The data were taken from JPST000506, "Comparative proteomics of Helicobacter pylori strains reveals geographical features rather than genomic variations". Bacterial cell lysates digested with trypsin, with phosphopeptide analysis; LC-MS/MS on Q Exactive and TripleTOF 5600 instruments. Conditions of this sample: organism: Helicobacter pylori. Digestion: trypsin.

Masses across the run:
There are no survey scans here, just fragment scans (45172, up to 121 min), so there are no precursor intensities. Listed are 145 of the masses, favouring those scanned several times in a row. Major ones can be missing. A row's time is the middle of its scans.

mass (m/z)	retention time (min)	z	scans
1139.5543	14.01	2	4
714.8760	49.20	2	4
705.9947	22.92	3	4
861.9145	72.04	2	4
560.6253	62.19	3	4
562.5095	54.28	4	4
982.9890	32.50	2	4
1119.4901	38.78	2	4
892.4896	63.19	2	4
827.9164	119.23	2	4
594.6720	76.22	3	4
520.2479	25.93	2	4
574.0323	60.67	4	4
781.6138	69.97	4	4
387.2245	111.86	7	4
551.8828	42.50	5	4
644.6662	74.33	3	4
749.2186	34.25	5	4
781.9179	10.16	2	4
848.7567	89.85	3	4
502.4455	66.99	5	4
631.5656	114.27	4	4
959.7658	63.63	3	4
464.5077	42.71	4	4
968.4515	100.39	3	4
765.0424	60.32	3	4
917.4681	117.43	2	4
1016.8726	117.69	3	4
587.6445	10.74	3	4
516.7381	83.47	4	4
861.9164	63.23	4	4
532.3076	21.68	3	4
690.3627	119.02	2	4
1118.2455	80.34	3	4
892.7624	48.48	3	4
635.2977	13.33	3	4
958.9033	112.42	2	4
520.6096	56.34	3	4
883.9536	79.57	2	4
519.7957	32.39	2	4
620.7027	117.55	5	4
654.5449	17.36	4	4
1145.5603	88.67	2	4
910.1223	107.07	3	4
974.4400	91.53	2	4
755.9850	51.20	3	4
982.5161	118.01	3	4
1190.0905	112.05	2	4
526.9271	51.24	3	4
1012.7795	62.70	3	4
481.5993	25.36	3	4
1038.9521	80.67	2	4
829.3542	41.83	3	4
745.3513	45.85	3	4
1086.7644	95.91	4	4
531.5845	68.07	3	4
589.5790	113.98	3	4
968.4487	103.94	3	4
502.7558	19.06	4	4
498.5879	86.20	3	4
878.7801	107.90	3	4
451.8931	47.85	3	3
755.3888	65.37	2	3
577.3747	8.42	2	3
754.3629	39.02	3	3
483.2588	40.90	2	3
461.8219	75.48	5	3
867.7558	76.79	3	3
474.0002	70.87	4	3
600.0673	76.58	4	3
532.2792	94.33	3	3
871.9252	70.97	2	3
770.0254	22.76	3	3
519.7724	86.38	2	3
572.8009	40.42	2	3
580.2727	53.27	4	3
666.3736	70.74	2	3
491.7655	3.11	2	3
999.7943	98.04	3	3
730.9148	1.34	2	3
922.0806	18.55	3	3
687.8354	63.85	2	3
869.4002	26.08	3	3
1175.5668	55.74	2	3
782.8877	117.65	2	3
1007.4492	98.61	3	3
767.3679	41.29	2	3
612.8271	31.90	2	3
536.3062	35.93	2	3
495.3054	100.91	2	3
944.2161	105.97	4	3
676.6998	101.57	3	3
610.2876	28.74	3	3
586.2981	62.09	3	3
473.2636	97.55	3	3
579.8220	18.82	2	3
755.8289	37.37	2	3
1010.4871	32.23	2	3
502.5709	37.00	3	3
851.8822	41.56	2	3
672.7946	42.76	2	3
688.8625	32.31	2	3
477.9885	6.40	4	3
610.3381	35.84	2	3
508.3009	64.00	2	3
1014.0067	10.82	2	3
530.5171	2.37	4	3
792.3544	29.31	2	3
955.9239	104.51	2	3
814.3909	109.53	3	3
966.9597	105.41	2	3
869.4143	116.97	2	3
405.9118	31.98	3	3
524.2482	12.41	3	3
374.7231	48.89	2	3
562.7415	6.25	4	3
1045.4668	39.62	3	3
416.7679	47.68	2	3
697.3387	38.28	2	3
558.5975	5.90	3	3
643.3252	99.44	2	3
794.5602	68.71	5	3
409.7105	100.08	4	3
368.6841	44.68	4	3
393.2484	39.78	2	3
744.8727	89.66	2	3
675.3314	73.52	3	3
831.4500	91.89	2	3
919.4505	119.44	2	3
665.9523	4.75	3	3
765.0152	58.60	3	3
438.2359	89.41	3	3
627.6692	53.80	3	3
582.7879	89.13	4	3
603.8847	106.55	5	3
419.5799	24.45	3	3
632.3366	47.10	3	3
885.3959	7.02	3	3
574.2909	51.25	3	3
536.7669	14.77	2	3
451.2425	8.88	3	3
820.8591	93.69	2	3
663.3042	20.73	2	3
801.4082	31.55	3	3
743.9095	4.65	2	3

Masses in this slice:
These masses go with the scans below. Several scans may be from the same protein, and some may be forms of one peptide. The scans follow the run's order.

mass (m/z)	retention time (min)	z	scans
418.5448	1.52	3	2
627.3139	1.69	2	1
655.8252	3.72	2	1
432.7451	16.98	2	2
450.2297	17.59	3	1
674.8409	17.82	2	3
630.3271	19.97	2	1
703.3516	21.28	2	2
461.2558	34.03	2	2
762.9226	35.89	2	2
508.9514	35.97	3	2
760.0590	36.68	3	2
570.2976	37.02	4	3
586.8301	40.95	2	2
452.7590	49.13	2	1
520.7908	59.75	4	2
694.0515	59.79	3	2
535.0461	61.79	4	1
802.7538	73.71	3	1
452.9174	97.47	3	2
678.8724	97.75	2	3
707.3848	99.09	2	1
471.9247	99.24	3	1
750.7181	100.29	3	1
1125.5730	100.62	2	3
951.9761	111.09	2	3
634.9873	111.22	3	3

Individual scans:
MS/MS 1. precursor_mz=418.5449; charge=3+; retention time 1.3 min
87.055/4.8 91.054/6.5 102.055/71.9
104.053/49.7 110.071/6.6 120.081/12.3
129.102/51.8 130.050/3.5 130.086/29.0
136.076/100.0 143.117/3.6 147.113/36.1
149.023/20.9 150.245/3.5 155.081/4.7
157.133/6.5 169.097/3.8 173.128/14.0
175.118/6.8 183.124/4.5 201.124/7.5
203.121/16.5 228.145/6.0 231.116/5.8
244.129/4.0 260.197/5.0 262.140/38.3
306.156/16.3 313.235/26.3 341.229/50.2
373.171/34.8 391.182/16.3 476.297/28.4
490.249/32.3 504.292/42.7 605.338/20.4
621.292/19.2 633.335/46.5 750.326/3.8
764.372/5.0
Annotated peaks: y1 +K 147.11, y2 +D 262.14, y3 +E 391.18, y4 +V 490.25, y5 +M 621.29, y6 +E 750.33, b2 +RA 228.15, b3 +L 341.23, b4 +Y 504.29, b5 +E 633.34, b6 +M 764.37, y1-H2O 129.10, y1-NH3 130.09, y2-H2O 244.13, y3-H2O 373.17, a3 313.24, a4 476.30, a5 605.34, internal MV-CO 203.12, internal MV 231.12, imm E 102.06, imm M 104.05, imm Y 136.08
Ranked matches:
#1 RALYEMVEDK	confident
Source protein: Chaperone protein ClpB (clpB, P71404)

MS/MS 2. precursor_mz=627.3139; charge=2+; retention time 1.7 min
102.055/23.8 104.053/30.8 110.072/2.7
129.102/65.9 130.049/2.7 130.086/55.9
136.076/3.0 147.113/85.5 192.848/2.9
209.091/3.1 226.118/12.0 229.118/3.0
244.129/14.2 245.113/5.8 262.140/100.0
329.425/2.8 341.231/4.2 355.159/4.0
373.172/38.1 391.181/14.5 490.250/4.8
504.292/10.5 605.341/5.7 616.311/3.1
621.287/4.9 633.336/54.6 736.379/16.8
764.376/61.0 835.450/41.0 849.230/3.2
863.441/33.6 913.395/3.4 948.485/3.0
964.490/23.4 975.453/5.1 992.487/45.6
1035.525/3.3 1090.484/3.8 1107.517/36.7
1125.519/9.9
The same neutral mass as scan 1, at another charge and at about the same time. Shared peaks include scan 1's b4, b5, b6, y1, y2, y3, y4 and y5.
Annotated peaks: y1 +K 147.11, y2 +D 262.14, y3 +E 391.18, y4 +V 490.25, y5 +M 621.29, y7 +YE 913.40, b3 +RAL 341.23, b4 +Y 504.29, b5 +E 633.34, b6 +M 764.38, b7 +V 863.44, b8 +E 992.49, b9 +D 1107.52, y1-H2O 129.10, y1-NH3 130.09, y2-H2O 244.13, y2-NH3 245.11, y3-H2O 373.17, b5-NH3 616.31, b8-NH3 975.45, b9-NH3 1090.48, a5 605.34, a6 736.38, a7 835.45, a8 964.49, internal VE 229.12, imm E 102.06, imm M 104.05, imm Y 136.08
Ranked matches:
#1 RALYEMVEDK	confident
Source protein: Chaperone protein ClpB (clpB, P71404)

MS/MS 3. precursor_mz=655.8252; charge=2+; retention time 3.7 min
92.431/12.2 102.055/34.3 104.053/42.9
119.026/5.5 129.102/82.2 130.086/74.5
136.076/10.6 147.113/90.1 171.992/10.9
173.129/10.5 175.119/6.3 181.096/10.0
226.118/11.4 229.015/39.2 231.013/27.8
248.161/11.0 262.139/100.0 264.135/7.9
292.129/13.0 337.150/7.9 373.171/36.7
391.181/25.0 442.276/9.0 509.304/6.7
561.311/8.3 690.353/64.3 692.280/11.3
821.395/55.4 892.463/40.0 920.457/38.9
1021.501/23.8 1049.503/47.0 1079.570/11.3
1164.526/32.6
Relative to scan 2, this peptide measures about 57.02 Da heavier. Recurring here: scan 2's y1, y2 and y3. Moved by the same mass: scan 2's b4 to 561.31, b5 to 690.35, b6 to 821.40, b7 to 920.46, b8 to 1049.50.
Annotated peaks: y1 +K 147.11, y2 +D 262.14, y3 +E 391.18, b4 561.31, b5 +E 690.35, b6 +M 821.40, b7 +V 920.46, b8 +E 1049.50, b9 +D 1164.53, y1-H2O 129.10, y1-NH3 130.09, y3-H2O 373.17, a7 892.46, imm E 102.06, imm M 104.05, imm Y 136.08
Ranked matches:
#1 (+57.02)-RALYEMVEDK	tentative
Source protein: Chaperone protein ClpB (clpB, P71404), if the peptide is right

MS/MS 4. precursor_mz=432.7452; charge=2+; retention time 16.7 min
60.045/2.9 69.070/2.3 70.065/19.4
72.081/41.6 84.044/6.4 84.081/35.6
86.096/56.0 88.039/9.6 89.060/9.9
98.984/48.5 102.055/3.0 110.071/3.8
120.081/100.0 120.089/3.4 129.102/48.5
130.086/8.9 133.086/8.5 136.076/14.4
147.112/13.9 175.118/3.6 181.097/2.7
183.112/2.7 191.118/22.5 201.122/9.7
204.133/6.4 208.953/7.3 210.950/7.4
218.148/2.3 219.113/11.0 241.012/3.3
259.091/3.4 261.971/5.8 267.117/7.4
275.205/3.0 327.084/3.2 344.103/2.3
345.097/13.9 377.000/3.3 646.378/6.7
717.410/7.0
Annotated peaks: nothing assigned
Ranked matches: no peptide assigned

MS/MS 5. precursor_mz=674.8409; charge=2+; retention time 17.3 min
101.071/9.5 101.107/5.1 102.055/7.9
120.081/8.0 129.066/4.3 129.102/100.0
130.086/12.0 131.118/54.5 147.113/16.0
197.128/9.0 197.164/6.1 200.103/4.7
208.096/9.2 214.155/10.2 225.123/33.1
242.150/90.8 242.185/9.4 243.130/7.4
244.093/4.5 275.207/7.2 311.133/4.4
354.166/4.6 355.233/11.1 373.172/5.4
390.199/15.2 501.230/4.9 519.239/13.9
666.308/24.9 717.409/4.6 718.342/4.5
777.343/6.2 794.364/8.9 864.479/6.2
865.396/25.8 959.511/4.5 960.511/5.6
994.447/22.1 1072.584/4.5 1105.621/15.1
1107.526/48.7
Annotated peaks: y1 +K 147.11, y3 +NE 390.20, y4 +E 519.24, y5 +F 666.31, y6 +Q 794.36, y7 +A 865.40, y8 +E 994.45, y9 +L 1107.53, b2 +IQ 242.15, b3 +L 355.23, y1-H2O 129.10, y1-NH3 130.09, y3-NH3 373.17, y4-H2O 501.23, y6-NH3 777.34, b2-NH3 225.12, a2 214.16, internal AQ 200.10, internal EN 244.09, imm Q 101.07, imm K 101.11, imm E 102.06, imm F 120.08
Ranked matches:
#1 IQLEAQFENEK	confident
Source protein: Chaperone protein ClpB (clpB, P71404)
Likely interfering peptide: KLGALFAEELKK, 2+, precursor 673.91. Ions: b2 242.19, y2 275.21, y6 717.41, y7 864.48, b9 959.51, y10 1105.62

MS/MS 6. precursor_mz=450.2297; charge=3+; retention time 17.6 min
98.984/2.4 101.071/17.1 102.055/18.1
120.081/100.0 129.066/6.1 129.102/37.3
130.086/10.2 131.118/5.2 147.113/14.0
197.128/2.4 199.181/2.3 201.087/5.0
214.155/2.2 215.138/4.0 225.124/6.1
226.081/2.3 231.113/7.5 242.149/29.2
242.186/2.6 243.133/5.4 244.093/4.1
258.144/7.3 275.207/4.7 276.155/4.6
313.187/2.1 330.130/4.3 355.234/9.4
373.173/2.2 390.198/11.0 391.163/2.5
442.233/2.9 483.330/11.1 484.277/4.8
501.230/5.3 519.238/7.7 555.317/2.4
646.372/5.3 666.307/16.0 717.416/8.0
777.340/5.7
Same neutral mass as scan 5, in a different charge state and at about the same time. Shared peaks include scan 5's b2, b3, y1, y3, y4 and y5.
Annotated peaks: y1 +K 147.11, y2 +E 276.16, y3 +N 390.20, y4 +E 519.24, y5 +F 666.31, b2 +IQ 242.15, b3 +L 355.23, b4 +E 484.28, b5 +A 555.32, y1-H2O 129.10, y1-NH3 130.09, y2-H2O 258.14, y3-NH3 373.17, y4-H2O 501.23, y6-NH3 777.34, b2-NH3 225.12, a2 214.16, internal EA 201.09, internal LE-CO 215.14, internal EN-H2O 226.08, internal LE 243.13, internal EN 244.09, internal FEN 391.16, imm Q 101.07, imm E 102.06, imm F 120.08
Ranked matches:
#1 IQLEAQFENEK	confident
Source protein: Chaperone protein ClpB (clpB, P71404)

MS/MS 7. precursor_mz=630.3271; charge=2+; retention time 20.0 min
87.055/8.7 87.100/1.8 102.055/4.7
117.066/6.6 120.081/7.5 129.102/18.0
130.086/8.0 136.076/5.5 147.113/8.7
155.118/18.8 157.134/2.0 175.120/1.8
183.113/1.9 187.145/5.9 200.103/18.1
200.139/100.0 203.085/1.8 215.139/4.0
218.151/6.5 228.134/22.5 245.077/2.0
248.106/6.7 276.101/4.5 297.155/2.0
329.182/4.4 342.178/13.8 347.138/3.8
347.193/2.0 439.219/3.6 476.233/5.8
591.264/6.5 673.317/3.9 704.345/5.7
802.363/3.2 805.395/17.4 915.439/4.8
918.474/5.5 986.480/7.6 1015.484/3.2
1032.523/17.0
Annotated peaks: y1 +K 147.11, y2 +A 218.15, y3 +E 347.19, y4 +E 476.23, y5 +D 591.26, y6 +L 704.35, y7 +T 805.40, y8 +I 918.47, y9 +N 1032.52, b2 +(+57.02)-GI 228.13, b3 +N 342.18, y1-H2O 129.10, y1-NH3 130.09, y3-H2O 329.18, a1 87.06, a2 200.14, internal IT-CO 187.15, internal IT 215.14, internal DE 245.08, imm E 102.06
Ranked matches:
#1 (+57.02)-GINITLDEEAK	leaning
Source protein: Chaperone protein ClpB (clpB, P71404), if the peptide is right

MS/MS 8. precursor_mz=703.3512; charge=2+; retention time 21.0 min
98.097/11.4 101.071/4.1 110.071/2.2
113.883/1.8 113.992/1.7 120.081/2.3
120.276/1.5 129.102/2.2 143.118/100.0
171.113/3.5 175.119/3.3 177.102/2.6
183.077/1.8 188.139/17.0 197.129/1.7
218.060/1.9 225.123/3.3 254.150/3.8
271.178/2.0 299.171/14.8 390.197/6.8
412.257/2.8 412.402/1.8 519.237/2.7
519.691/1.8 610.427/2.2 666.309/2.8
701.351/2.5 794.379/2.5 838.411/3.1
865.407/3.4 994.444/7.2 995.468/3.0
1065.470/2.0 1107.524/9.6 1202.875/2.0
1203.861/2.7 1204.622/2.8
Relative to scan 6, the neutral mass is about 57.02 Da heavier. Recurring here: that scan's y3, y4 and y5. Shifted by that mass: that scan's b2 to 299.17, b3 to 412.26.
Annotated peaks: y3 +NEK 390.20, y4 +E 519.24, y5 +F 666.31, y6 +Q 794.38, y7 +A 865.41, y8 +E 994.44, y9 +L 1107.52, b1 +(+57.02)-I 171.11, b2 +Q 299.17, b3 +L 412.26, y1-H2O 129.10, a1 143.12, a2 271.18, imm Q 101.07, imm F 120.08
Ranked matches:
#1 (+57.02)-IQLEAQFENEK	fairly confident
Source protein: Chaperone protein ClpB (clpB, P71404)

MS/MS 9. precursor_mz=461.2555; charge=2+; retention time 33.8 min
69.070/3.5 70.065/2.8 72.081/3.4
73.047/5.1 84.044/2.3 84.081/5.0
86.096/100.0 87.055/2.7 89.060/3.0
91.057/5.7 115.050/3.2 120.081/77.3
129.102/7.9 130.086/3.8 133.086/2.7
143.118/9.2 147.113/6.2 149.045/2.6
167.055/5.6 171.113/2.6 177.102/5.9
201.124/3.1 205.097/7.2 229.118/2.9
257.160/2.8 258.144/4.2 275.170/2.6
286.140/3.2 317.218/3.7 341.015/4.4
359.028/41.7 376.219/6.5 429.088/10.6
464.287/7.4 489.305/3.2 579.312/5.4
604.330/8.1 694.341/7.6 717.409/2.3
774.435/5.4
Annotated peaks: y1 +K 147.11, y2 +Q 275.17, y3 +T 376.22, y4 +L 489.31, y5 +D 604.33, y6 +I 717.41, y7 +G 774.44, b2 +FG 205.10, y1-H2O 129.10, y1-NH3 130.09, y2-H2O 257.16, y2-NH3 258.14, a2 177.10, internal GI-CO 143.12, internal GI 171.11, internal ID-CO 201.12, internal ID 229.12, internal GID 286.14, imm Q-NH3 84.04, imm K-NH3 84.08, imm L/I 86.10, imm F 120.08
Ranked matches:
#1 FGIDLTQK	confident
Source protein: Chaperone protein ClpB (clpB, P71404)

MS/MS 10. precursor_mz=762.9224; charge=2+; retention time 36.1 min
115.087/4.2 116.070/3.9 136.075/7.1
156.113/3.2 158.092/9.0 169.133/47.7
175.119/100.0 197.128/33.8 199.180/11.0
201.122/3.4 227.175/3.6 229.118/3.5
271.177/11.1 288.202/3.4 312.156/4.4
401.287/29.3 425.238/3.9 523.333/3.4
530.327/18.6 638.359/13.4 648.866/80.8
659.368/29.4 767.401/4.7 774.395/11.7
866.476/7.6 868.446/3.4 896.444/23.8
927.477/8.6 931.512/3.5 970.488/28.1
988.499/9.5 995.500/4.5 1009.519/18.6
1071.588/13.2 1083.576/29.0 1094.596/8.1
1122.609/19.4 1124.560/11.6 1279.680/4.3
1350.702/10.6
Annotated peaks: y1 +R 175.12, y2 +I 288.20, y3 +I 401.29, y4 +E 530.33, y5 +E 659.37, y6 +D 774.40, y11^2 648.87, b2 +LD 229.12, b4 +PV 425.24, b8 866.48, b9 +E 995.50, b10 +E 1124.56, b12 +II 1350.70, y1-NH3 158.09, y2-NH3 271.18, y8-NH3 970.49, y9-NH3 1083.58, y11-NH3 1279.68, a2 201.12, internal PV-CO 169.13, internal PV 197.13, internal II-CO 199.18, internal II 227.18, internal DPV 312.16, internal PVIGR 523.33, internal PVIGRD 638.36
Ranked matches:
#1 LDPVIGRDEEIIR	confident
Source protein: Chaperone protein ClpB (clpB, P71404)

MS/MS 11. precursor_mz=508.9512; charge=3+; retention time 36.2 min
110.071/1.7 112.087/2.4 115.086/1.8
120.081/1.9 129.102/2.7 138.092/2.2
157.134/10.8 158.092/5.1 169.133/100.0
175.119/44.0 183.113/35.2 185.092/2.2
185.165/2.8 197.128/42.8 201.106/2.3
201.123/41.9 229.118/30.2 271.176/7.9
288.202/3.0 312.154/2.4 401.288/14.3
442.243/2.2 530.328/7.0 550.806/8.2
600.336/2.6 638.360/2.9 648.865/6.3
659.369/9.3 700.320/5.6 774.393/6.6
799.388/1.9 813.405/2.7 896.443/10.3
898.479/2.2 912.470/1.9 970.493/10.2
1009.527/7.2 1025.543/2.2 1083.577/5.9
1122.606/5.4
The same neutral mass as scan 10, in a different charge state and at about the same time. The peaks in common include that scan's b2, y1, y2, y3, y4, y5, y6 and y11^2.
Annotated peaks: y1 +R 175.12, y2 +I 288.20, y3 +I 401.29, y4 +E 530.33, y5 +E 659.37, y6 +D 774.39, y9^2 +IGR 550.81, y10^2 +V 600.34, y11^2 +P 648.87, b2 +LD 229.12, y1-NH3 158.09, y2-NH3 271.18, y8-NH3 970.49, y9-NH3 1083.58, a2 201.12, internal PV-CO 169.13, internal PV 197.13, internal DPV 312.15, internal IGRD 442.24, internal PVIGRD 638.36, imm R-NH3 112.09
Ranked matches:
#1 LDPVIGRDEEIIR	confident
Source protein: Chaperone protein ClpB (clpB, P71404)

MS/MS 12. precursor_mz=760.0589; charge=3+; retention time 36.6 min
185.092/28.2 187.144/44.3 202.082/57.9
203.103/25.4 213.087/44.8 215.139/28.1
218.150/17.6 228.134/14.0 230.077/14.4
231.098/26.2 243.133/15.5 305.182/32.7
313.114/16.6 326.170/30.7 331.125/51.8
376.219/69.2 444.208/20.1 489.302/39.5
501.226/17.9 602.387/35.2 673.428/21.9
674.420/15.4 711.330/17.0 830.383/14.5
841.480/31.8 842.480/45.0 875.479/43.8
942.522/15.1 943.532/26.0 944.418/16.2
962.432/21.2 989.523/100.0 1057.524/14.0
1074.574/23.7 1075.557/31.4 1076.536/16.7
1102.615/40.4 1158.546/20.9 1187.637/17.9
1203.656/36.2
Annotated peaks: y2 +AK 218.15, y3 +S 305.18, y4 +A 376.22, y5 +I 489.30, y6 +L 602.39, y7 +A 673.43, y9 +DS 875.48, y10 +N 989.52, y11 +I 1102.62, y12 +T 1203.66, b2 +ET 231.10, b6 711.33, b8 +HN 962.43, b2-H2O 213.09, b3-H2O 326.17, b7-H2O 830.38, b8-H2O 944.42, b10-H2O 1158.55, a2 203.10, internal TL-CO 187.14, internal TL 215.14, internal NI 228.13, internal ND 230.08, internal LE 243.13
Ranked matches:
#1 ETLETHHNITINDSALIASAK	confident
Source protein: Chaperone protein ClpB (clpB, P71404)
Likely interfering peptide: NSEIMTPAQVELGK, 2+, precursor 758.89. Ions: b2 202.08, b3 331.13, b4 444.21, y8 841.48, y9 942.52

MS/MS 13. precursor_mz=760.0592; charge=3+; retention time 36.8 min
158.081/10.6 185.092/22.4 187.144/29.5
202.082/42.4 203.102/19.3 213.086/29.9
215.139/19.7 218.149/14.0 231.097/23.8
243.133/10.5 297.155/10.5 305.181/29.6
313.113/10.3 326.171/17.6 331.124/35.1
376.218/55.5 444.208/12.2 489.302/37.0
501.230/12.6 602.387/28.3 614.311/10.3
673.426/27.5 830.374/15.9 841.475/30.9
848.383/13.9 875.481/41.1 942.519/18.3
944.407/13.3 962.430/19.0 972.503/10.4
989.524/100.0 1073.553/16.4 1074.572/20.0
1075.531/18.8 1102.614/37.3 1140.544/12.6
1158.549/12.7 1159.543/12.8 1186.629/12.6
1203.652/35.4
Same precursor as scan 12 and at about the same time. Recurring here: that scan's y4, y5, y6, y7, y9, y10, y11 and y12.
Annotated peaks: y2 +AK 218.15, y3 +S 305.18, y4 +A 376.22, y5 +I 489.30, y6 +L 602.39, y7 +A 673.43, y9 +DS 875.48, y10 +N 989.52, y11 +I 1102.61, y12 +T 1203.65, b2 +ET 231.10, b7 848.38, b8 +N 962.43, y10-NH3 972.50, y12-NH3 1186.63, b2-H2O 213.09, b3-H2O 326.17, b7-H2O 830.37, b10-H2O 1158.55, b10-NH3 1159.54, a2 203.10, internal TL-CO 187.14, internal TL 215.14, internal LE 243.13
Ranked matches:
#1 ETLETHHNITINDSALIASAK	confident
Source protein: Chaperone protein ClpB (clpB, P71404)
Likely interfering peptide: NSEIMTPAQVELGK, 2+, precursor 758.89. Ions: b2 202.08, b3 331.12, b4 444.21, y8 841.48, y9 942.52

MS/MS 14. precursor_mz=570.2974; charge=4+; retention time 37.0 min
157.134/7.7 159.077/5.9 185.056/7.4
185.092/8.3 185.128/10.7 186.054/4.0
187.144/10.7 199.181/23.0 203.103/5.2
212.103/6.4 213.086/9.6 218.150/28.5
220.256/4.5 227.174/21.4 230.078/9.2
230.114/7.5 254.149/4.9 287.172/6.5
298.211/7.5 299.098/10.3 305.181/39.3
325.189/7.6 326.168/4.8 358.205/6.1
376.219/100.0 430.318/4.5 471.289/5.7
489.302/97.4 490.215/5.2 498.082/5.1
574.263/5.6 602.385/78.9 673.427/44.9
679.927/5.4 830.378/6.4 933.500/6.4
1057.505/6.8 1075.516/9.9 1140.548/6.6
The same neutral mass as scan 13, in a different charge state and at about the same time. Recurring here: scan 13's y2, y3, y4, y5, y6 and y7.
Annotated peaks: y2 +AK 218.15, y3 +S 305.18, y4 +A 376.22, y5 +I 489.30, y6 +L 602.39, y7 +A 673.43, b9 1075.52, y3-H2O 287.17, y4-H2O 358.21, y5-H2O 471.29, b2-H2O 213.09, b3-H2O 326.17, b7-H2O 830.38, b9-H2O 1057.51, a2 203.10, internal AL-CO 157.13, internal SA 159.08, internal AL 185.13, internal LI-CO 199.18, internal ASA-H2O 212.10, internal LI 227.17, internal ND 230.08, internal ASA 230.11, internal ALI 298.21, internal THHN 490.22
Ranked matches:
#1 ETLETHHNITINDSALIASAK	fairly confident
Source protein: Chaperone protein ClpB (clpB, P71404)

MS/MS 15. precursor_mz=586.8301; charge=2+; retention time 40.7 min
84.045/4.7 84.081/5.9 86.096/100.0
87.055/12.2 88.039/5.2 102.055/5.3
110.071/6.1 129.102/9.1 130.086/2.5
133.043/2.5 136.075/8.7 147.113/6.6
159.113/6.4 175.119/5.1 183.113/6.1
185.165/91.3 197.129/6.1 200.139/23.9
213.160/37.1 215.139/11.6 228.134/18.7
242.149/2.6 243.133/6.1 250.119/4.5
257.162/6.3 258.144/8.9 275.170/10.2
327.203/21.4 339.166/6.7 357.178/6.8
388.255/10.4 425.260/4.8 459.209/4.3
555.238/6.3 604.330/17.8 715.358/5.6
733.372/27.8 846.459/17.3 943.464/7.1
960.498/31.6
Annotated peaks: y1 +K 147.11, y2 +Q 275.17, y3 +L 388.26, y5 +SE 604.33, y6 +E 733.37, y7 +I 846.46, y8 +N 960.50, b2 +VL 213.16, b3 +N 327.20, y1-H2O 129.10, y1-NH3 130.09, y2-H2O 257.16, y2-NH3 258.14, y6-H2O 715.36, y8-NH3 943.46, a2 185.17, internal LN-CO 200.14, internal IE-CO 215.14, internal LN 228.13, internal LQ 242.15, internal IE 243.13, internal NIE-H2O 339.17, internal NIE 357.18, internal IESE 459.21, imm E-H2O 84.05, imm K-NH3 84.08, imm L/I 86.10, imm N 87.06, imm E 102.06
Ranked matches:
#1 VLNIESELQK	confident
Source protein: Chaperone protein ClpB (clpB, P71404)

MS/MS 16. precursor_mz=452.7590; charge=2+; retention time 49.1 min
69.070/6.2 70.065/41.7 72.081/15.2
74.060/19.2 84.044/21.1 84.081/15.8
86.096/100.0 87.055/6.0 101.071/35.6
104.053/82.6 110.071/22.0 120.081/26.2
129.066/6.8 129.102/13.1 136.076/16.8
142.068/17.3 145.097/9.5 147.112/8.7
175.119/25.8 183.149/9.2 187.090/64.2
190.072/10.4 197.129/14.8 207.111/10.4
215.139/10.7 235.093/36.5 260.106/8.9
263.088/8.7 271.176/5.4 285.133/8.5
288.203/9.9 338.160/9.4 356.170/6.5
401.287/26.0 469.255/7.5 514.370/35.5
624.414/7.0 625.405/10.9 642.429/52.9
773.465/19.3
Annotated peaks: y1 +R 175.12, y2 +I 288.20, y3 +L 401.29, y4 +I 514.37, y5 +Q 642.43, y6 +M 773.47, b2 +MM 263.09, y2-NH3 271.18, y5-NH3 625.41, a2 235.09, internal MQ 260.11, imm Q-NH3 84.04, imm L/I 86.10, imm Q 101.07, imm M 104.05
Ranked matches:
#1 MMQILIR	confident
Source protein: Chaperone protein ClpB (clpB, P71404)

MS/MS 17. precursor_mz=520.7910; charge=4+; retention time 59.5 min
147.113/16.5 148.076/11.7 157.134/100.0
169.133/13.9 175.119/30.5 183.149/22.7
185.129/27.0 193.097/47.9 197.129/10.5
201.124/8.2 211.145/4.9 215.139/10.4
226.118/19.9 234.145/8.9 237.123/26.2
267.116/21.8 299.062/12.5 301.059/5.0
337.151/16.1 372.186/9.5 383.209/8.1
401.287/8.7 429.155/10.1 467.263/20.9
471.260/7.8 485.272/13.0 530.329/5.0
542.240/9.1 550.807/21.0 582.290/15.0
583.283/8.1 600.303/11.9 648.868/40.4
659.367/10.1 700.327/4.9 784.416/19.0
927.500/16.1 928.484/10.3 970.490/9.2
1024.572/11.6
Against scan 11, this peptide measures about 555.30 Da heavier. Shared peaks include that scan's y1, y3, y4, y5, y9^2 and y11^2. Shifted by that mass: that scan's b2 to 784.42 (b7 here).
Annotated peaks: y1 +R 175.12, y3 +II 401.29, y4 +E 530.33, y5 +E 659.37, y9^2 550.81, y11^2 +PV 648.87, y12^3 +D 471.26, b2 +AL 185.13, b7 784.42, y8-NH3 970.49, a2 157.13, internal PV-CO 169.13, internal PV 197.13, internal ENK 372.19, internal LENK 485.27
Ranked matches:
#1 ALENKLDPVIGRDEEIIR	fairly confident
Source protein: Chaperone protein ClpB (clpB, P71404)

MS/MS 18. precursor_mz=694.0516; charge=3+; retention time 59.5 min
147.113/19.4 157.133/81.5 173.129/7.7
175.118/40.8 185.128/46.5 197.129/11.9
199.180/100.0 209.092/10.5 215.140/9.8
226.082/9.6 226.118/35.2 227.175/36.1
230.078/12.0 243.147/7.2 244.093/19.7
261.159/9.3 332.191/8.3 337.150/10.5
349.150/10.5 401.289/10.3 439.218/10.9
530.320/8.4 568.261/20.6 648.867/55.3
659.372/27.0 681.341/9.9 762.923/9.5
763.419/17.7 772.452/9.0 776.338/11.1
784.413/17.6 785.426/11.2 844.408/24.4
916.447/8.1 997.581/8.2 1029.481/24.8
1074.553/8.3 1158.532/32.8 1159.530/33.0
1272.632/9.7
The same neutral mass as scan 17, in a different charge state and at about the same time. The peaks in common include that scan's b2, b7, y1, y3, y4, y5 and y11^2.
Annotated peaks: y1 +R 175.12, y3 +II 401.29, y4 +E 530.32, y5 +E 659.37, y11^2 648.87, y13^2 +LD 762.92, b2 +AL 185.13, b7 784.41, a2 157.13
Ranked matches:
#1 ALENKLDPVIGRDEEIIR	fairly confident
Source protein: Chaperone protein ClpB (clpB, P71404)
Likely interfering peptide: LLENAYLEYEK, 2+, precursor 692.85. Ions: y1 147.11, b2 227.18, y3 439.22, y4 568.26, y5 681.34, y6 844.41, y8 1029.48, y9 1158.53

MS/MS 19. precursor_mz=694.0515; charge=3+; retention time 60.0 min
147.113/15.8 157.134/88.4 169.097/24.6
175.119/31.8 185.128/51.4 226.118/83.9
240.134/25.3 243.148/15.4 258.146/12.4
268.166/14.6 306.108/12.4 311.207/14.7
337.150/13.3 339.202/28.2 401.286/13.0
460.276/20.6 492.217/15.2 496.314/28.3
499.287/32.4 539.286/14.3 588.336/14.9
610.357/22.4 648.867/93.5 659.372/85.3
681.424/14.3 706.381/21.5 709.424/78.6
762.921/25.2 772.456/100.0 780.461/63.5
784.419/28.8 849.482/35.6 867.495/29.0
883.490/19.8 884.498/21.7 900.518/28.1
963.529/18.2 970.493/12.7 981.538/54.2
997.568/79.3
Same precursor as scan 18. The peaks in common include scan 18's b2, b7, y1, y3, y5, y11^2 and y13^2.
Annotated peaks: y1 +R 175.12, y3 +II 401.29, y5 +EE 659.37, y11^2 648.87, y12^2 +D 706.38, y13^2 +L 762.92, b2 +AL 185.13, b7 784.42, y8-NH3 970.49, b5-NH3 539.29, a2 157.13
Ranked matches:
#1 ALENKLDPVIGRDEEIIR	fairly confident
Source protein: Chaperone protein ClpB (clpB, P71404)

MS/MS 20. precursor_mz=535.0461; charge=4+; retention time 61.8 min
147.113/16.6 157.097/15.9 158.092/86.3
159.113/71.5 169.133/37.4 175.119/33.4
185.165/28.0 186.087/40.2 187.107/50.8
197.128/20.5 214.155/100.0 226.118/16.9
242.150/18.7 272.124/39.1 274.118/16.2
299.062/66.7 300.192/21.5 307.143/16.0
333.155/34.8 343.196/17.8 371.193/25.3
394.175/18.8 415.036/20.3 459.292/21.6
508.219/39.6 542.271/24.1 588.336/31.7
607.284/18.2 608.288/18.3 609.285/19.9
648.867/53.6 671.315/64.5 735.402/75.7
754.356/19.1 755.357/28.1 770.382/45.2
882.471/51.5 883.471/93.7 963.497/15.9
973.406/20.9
Annotated peaks: y1 +R 175.12, y11^2 648.87, b2 +(+57.02)-AL 242.15, b3 +E 371.19, y1-NH3 158.09, a2 214.16, a3 343.20
Ranked matches:
#1 (+57.02)-ALENKLDPVIGRDEEIIR	tentative
Source protein: Chaperone protein ClpB (clpB, P71404), if the peptide is right

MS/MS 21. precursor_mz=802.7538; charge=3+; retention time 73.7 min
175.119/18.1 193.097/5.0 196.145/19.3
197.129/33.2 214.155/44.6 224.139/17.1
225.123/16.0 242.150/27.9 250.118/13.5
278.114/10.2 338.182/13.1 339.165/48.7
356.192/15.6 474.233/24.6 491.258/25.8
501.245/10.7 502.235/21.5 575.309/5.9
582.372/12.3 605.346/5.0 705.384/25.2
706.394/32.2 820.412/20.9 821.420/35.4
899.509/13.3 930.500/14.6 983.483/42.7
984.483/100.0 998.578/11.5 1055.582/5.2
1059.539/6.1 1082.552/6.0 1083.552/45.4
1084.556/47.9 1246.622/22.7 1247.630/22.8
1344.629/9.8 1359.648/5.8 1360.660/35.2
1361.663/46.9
Annotated peaks: y1 +R 175.12, y5 575.31, y9 930.50, y10 +E 1059.54, b6 582.37, b9 +PGY 899.51, b10 +V 998.58
Ranked matches:
#1 RLIGAAPGYVGYEEGGQLTEAVR	fairly confident
Source protein: Chaperone protein ClpB (clpB, P71404)

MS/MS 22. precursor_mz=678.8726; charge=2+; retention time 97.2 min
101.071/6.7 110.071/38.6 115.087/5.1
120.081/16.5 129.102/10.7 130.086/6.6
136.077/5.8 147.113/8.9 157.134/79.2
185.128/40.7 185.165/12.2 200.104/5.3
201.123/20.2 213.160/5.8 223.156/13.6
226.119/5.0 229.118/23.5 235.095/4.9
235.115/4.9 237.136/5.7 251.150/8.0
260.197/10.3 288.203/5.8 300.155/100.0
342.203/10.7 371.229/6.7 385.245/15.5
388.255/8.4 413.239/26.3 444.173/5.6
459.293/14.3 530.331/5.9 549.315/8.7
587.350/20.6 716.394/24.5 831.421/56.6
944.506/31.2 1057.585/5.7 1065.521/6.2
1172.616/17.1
Annotated peaks: y1 +K 147.11, y2 +L 260.20, y3 +Q 388.26, y4 +A 459.29, y5 +A 530.33, y6 +G 587.35, y7 +E 716.39, y8 +D 831.42, y9 +I 944.51, y10 +L 1057.59, y11 +D 1172.62, b2 +AI 185.13, b3 +D 300.16, b4 +L 413.24, y1-H2O 129.10, y1-NH3 130.09, y3-NH3 371.23, a2 157.13, a4 385.25, internal AQ 200.10, internal ID-CO 201.12, internal ID 229.12, internal IDL 342.20, imm Q 101.07
Ranked matches:
#1 AIDLIDEGAAQLK	confident
Source protein: Chaperone protein ClpB (clpB, P71404)

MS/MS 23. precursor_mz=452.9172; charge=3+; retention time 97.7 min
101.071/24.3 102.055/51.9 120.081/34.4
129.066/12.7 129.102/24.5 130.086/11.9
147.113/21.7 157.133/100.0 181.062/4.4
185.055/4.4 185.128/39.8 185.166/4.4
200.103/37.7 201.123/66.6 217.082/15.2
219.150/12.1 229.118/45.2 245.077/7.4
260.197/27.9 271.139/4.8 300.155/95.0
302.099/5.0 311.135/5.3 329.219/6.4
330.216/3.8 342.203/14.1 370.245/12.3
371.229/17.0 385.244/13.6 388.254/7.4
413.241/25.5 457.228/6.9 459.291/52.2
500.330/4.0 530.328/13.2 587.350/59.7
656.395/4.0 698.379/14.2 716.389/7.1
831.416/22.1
The same neutral mass as scan 22, in a different charge state and at about the same time. The peaks in common include that scan's y1, y2, y3, y4, y5, y6, y7 and y8.
Annotated peaks: y1 +K 147.11, y2 +L 260.20, y3 +Q 388.25, y4 +A 459.29, y5 +A 530.33, y6 +G 587.35, y7 +E 716.39, y8 +D 831.42, b2 +AI 185.13, b3 +D 300.16, b4 +L 413.24, y1-H2O 129.10, y1-NH3 130.09, y3-H2O 370.25, y3-NH3 371.23, y7-H2O 698.38, a2 157.13, a4 385.24, internal GA 129.07, internal AQ 200.10, internal ID-CO 201.12, internal DE-CO 217.08, internal ID 229.12, internal DE 245.08, internal AAQ 271.14, internal DEG 302.10, internal IDL 342.20, internal DLID 457.23, imm Q 101.07, imm E 102.06
Ranked matches:
#1 AIDLIDEGAAQLK	confident
Source protein: Chaperone protein ClpB (clpB, P71404)

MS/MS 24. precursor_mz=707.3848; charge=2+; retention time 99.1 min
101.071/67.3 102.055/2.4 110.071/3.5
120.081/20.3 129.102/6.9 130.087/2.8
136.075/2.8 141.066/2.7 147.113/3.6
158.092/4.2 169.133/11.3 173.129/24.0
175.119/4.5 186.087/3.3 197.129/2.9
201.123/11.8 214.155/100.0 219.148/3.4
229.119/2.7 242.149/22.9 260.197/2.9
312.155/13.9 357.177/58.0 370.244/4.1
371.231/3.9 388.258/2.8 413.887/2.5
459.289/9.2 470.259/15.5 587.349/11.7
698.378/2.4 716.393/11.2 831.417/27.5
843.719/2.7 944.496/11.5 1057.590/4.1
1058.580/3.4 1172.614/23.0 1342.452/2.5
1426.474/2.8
Against scan 22, the neutral mass is about 57.02 Da heavier. The peaks in common include that scan's y3, y4, y6, y7, y8, y9, y10 and y11. Moved by the same mass: scan 22's b2 to 242.15, b3 to 357.18, b4 to 470.26.
Annotated peaks: y1 +K 147.11, y2 +L 260.20, y3 +Q 388.26, y4 +A 459.29, y6 +GA 587.35, y7 +E 716.39, y8 +D 831.42, y9 +I 944.50, y10 +L 1057.59, y11 +D 1172.61, b2 +(+57.02)-AI 242.15, b3 +D 357.18, b4 +L 470.26, b6 +ID 698.38, y1-H2O 129.10, y1-NH3 130.09, y3-H2O 370.24, y3-NH3 371.23, a1 101.07, a2 214.16, internal ID-CO 201.12, internal ID 229.12, imm E 102.06
Ranked matches:
#1 (+57.02)-AIDLIDEGAAQLK	leaning
Source protein: Chaperone protein ClpB (clpB, P71404), if the peptide is right

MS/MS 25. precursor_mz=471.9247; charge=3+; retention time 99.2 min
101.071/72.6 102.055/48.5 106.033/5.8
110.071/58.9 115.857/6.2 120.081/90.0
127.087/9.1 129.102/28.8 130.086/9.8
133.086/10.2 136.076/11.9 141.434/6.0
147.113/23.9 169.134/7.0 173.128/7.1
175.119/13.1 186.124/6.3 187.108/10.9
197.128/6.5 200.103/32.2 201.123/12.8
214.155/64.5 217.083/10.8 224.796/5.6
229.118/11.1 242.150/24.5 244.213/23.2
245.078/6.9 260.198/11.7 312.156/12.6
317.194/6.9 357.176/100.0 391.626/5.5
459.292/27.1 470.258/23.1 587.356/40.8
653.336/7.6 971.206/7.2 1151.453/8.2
Relative to scan 22, the neutral mass is about 57.02 Da heavier. Recurring here: scan 22's y1, y2, y4 and y6. Shifted by that mass: that scan's b2 to 242.15, b3 to 357.18, b4 to 470.26.
Annotated peaks: y1 +K 147.11, y2 +L 260.20, y4 +AQ 459.29, y6 +GA 587.36, b2 +(+57.02)-AI 242.15, b3 +D 357.18, b4 +L 470.26, y1-H2O 129.10, y1-NH3 130.09, a1 101.07, a2 214.16, internal AQ 200.10, internal ID-CO 201.12, internal DE-CO 217.08, internal ID 229.12, internal DE 245.08, imm E 102.06
Ranked matches:
#1 (+57.02)-AIDLIDEGAAQLK	leaning
Source protein: Chaperone protein ClpB (clpB, P71404), if the peptide is right

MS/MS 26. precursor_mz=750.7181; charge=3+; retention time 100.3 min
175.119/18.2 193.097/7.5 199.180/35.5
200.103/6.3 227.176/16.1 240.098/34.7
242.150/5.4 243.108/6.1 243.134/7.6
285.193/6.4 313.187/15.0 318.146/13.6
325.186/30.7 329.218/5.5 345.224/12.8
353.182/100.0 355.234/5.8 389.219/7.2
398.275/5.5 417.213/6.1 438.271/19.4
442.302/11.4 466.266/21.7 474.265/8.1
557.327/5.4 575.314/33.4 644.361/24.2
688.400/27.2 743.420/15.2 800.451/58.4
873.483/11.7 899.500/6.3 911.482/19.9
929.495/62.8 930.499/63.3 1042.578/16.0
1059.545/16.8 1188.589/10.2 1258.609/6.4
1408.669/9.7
Relative to scan 21, the neutral mass is about 156.11 Da lighter. Recurring here: that scan's y1, y5, y9 and y10. Moved by the same mass: that scan's b9 to 743.42 (b8 here).
Annotated peaks: y1 +R 175.12, y3 +AV 345.22, y4 +E 474.27, y5 +T 575.31, y6 +L 688.40, y8 +GQ 873.48, y9 +G 930.50, y10 +E 1059.55, y11 +E 1188.59, y13 +GY 1408.67, b2 +LI 227.18, b4 +GA 355.23, b8 743.42, b10 +VG 899.50, a2 199.18, internal GAA 200.10, internal IGA 242.15, internal GGQ 243.11, internal IGAA 313.19, internal PGY 318.15, internal PGYV 417.21
Ranked matches:
#1 LIGAAPGYVGYEEGGQLTEAVR	confident
Source protein: Chaperone protein ClpB (clpB, P71404)

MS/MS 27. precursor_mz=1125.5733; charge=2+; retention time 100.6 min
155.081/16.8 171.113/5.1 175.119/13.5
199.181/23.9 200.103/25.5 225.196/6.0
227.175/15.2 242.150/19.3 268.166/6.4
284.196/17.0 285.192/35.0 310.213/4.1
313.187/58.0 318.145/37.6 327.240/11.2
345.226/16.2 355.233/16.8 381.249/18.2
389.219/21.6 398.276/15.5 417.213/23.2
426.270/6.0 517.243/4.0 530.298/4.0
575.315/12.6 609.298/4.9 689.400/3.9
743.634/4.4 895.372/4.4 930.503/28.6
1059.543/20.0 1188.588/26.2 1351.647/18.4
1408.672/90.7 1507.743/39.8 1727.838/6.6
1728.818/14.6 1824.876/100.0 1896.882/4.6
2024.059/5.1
Same neutral mass as scan 26, in a different charge state and at about the same time. Recurring here: that scan's b4, y1, y3, y5, y9, y10, y11 and y13.
Annotated peaks: y1 +R 175.12, y3 +AV 345.23, y5 +TE 575.32, y9 930.50, y10 +E 1059.54, y11 +E 1188.59, y12 +Y 1351.65, y13 +G 1408.67, y14 +V 1507.74, y16 +GY 1727.84, y17 +P 1824.88, b2 +LI 227.18, b3 +G 284.20, b4 +A 355.23, b5 +A 426.27, a2 199.18, a4 327.24, a5 398.28, internal PG 155.08, internal IG 171.11, internal GAA 200.10, internal QL 242.15, internal IGAA 313.19, internal PGY 318.15, internal PGYV 417.21
Ranked matches:
#1 LIGAAPGYVGYEEGGQLTEAVR	confident
Source protein: Chaperone protein ClpB (clpB, P71404)

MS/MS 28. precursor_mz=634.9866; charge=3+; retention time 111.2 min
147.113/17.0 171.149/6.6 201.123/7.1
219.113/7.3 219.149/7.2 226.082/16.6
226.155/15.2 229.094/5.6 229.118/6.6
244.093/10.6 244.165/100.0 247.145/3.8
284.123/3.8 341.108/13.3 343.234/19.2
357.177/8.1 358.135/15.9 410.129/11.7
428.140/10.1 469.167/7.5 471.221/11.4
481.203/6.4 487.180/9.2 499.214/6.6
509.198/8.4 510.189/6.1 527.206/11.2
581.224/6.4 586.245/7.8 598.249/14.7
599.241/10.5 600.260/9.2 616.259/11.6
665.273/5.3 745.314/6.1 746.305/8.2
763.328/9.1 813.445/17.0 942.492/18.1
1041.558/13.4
Annotated peaks: y1 +K 147.11, y2 +P 244.17, y3 +V 343.23, y7 813.45, y8 +E 942.49, y9 +V 1041.56, b2 +EN 244.09, b6 616.26, b7 +F 763.33, y2-H2O 226.16, b2-H2O 226.08, b3-H2O 341.11, b4-H2O 428.14, b5-H2O 527.21, b6-H2O 598.25, b7-H2O 745.31, b7-NH3 746.31, internal VE-CO 201.12, internal AF 219.11, internal FV-CO 219.15, internal NN 229.09, internal VE 229.12, internal FV 247.15, internal NEI 357.18, internal ENN 358.14, internal NNEI 471.22, internal ENNE 487.18
Ranked matches:
#1 ENDSVAFVVENNEIVPK	confident
Source protein: Chaperone protein ClpB (clpB, P71404)

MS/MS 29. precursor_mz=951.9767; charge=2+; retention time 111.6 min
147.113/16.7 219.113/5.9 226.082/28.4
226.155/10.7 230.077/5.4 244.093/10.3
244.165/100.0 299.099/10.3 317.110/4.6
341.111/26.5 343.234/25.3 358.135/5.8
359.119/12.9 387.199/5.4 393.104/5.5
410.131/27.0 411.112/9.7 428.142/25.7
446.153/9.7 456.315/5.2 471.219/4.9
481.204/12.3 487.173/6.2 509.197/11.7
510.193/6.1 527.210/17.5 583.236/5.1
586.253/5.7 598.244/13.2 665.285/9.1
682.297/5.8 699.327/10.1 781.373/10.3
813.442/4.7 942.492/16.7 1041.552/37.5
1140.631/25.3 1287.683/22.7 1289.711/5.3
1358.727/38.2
The same neutral mass as scan 28, in a different charge state and at about the same time. The peaks in common include scan 28's b2, y1, y2, y3, y7, y8 and y9.
Annotated peaks: y1 +K 147.11, y2 +P 244.17, y3 +V 343.23, y4 +I 456.32, y7 +NNE 813.44, y8 +E 942.49, y9 +V 1041.55, y10 +V 1140.63, y11 +F 1287.68, y12 +A 1358.73, b2 +EN 244.09, b3 +D 359.12, b4 +S 446.15, y2-H2O 226.16, b2-H2O 226.08, b3-H2O 341.11, b4-H2O 428.14, b5-H2O 527.21, b6-H2O 598.24, internal AF 219.11, internal ND 230.08, internal NDS-H2O 299.10, internal NDS 317.11, internal ENN 358.14, internal NNEI 471.22
Ranked matches:
#1 ENDSVAFVVENNEIVPK	confident
Source protein: Chaperone protein ClpB (clpB, P71404)

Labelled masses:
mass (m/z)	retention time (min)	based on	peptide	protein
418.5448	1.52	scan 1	RALYEMVEDK	clpB
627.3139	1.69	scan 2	RALYEMVEDK	clpB
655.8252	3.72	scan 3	(+57.02)-RALYEMVEDK (uncertain)	clpB, if the peptide is right
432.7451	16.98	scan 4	unassigned	-
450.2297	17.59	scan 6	IQLEAQFENEK	clpB
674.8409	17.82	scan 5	IQLEAQFENEK	clpB
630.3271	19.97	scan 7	(+57.02)-GINITLDEEAK (uncertain)	clpB, if the peptide is right
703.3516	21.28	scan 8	(+57.02)-IQLEAQFENEK	clpB
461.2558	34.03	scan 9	FGIDLTQK	clpB
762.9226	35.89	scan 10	LDPVIGRDEEIIR	clpB
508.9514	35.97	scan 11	LDPVIGRDEEIIR	clpB
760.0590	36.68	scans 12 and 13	ETLETHHNITINDSALIASAK	clpB
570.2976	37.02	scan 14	ETLETHHNITINDSALIASAK	clpB
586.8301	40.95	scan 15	VLNIESELQK	clpB
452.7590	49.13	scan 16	MMQILIR	clpB
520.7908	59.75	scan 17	ALENKLDPVIGRDEEIIR	clpB
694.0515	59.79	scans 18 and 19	ALENKLDPVIGRDEEIIR	clpB
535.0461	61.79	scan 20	(+57.02)-ALENKLDPVIGRDEEIIR (only a guess)	clpB, if the peptide is right
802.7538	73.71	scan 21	RLIGAAPGYVGYEEGGQLTEAVR	clpB
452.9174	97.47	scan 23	AIDLIDEGAAQLK	clpB
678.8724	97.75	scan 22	AIDLIDEGAAQLK	clpB
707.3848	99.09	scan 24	(+57.02)-AIDLIDEGAAQLK (uncertain)	clpB, if the peptide is right
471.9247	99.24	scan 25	(+57.02)-AIDLIDEGAAQLK (uncertain)	clpB, if the peptide is right
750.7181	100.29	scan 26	LIGAAPGYVGYEEGGQLTEAVR	clpB
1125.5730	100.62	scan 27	LIGAAPGYVGYEEGGQLTEAVR	clpB
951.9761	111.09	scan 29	ENDSVAFVVENNEIVPK	clpB
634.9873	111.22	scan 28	ENDSVAFVVENNEIVPK	clpB

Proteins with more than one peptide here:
- Scans 1, 2, 5, 6, 8, 9, 10, 11, 12, 13, 14, 15, 16, 17, 18, 19, 21, 22, 23, 26, 27, 28 and 29: 12 peptides of Chaperone protein ClpB (clpB, P71404). These scans cover residues 162-194, 352-372, 387-399, 453-463, 559-568, 645-667, 817-826 and 838-854 of its 856 residues. Scans 3, 7, 20, 24 and 25 may belong here too.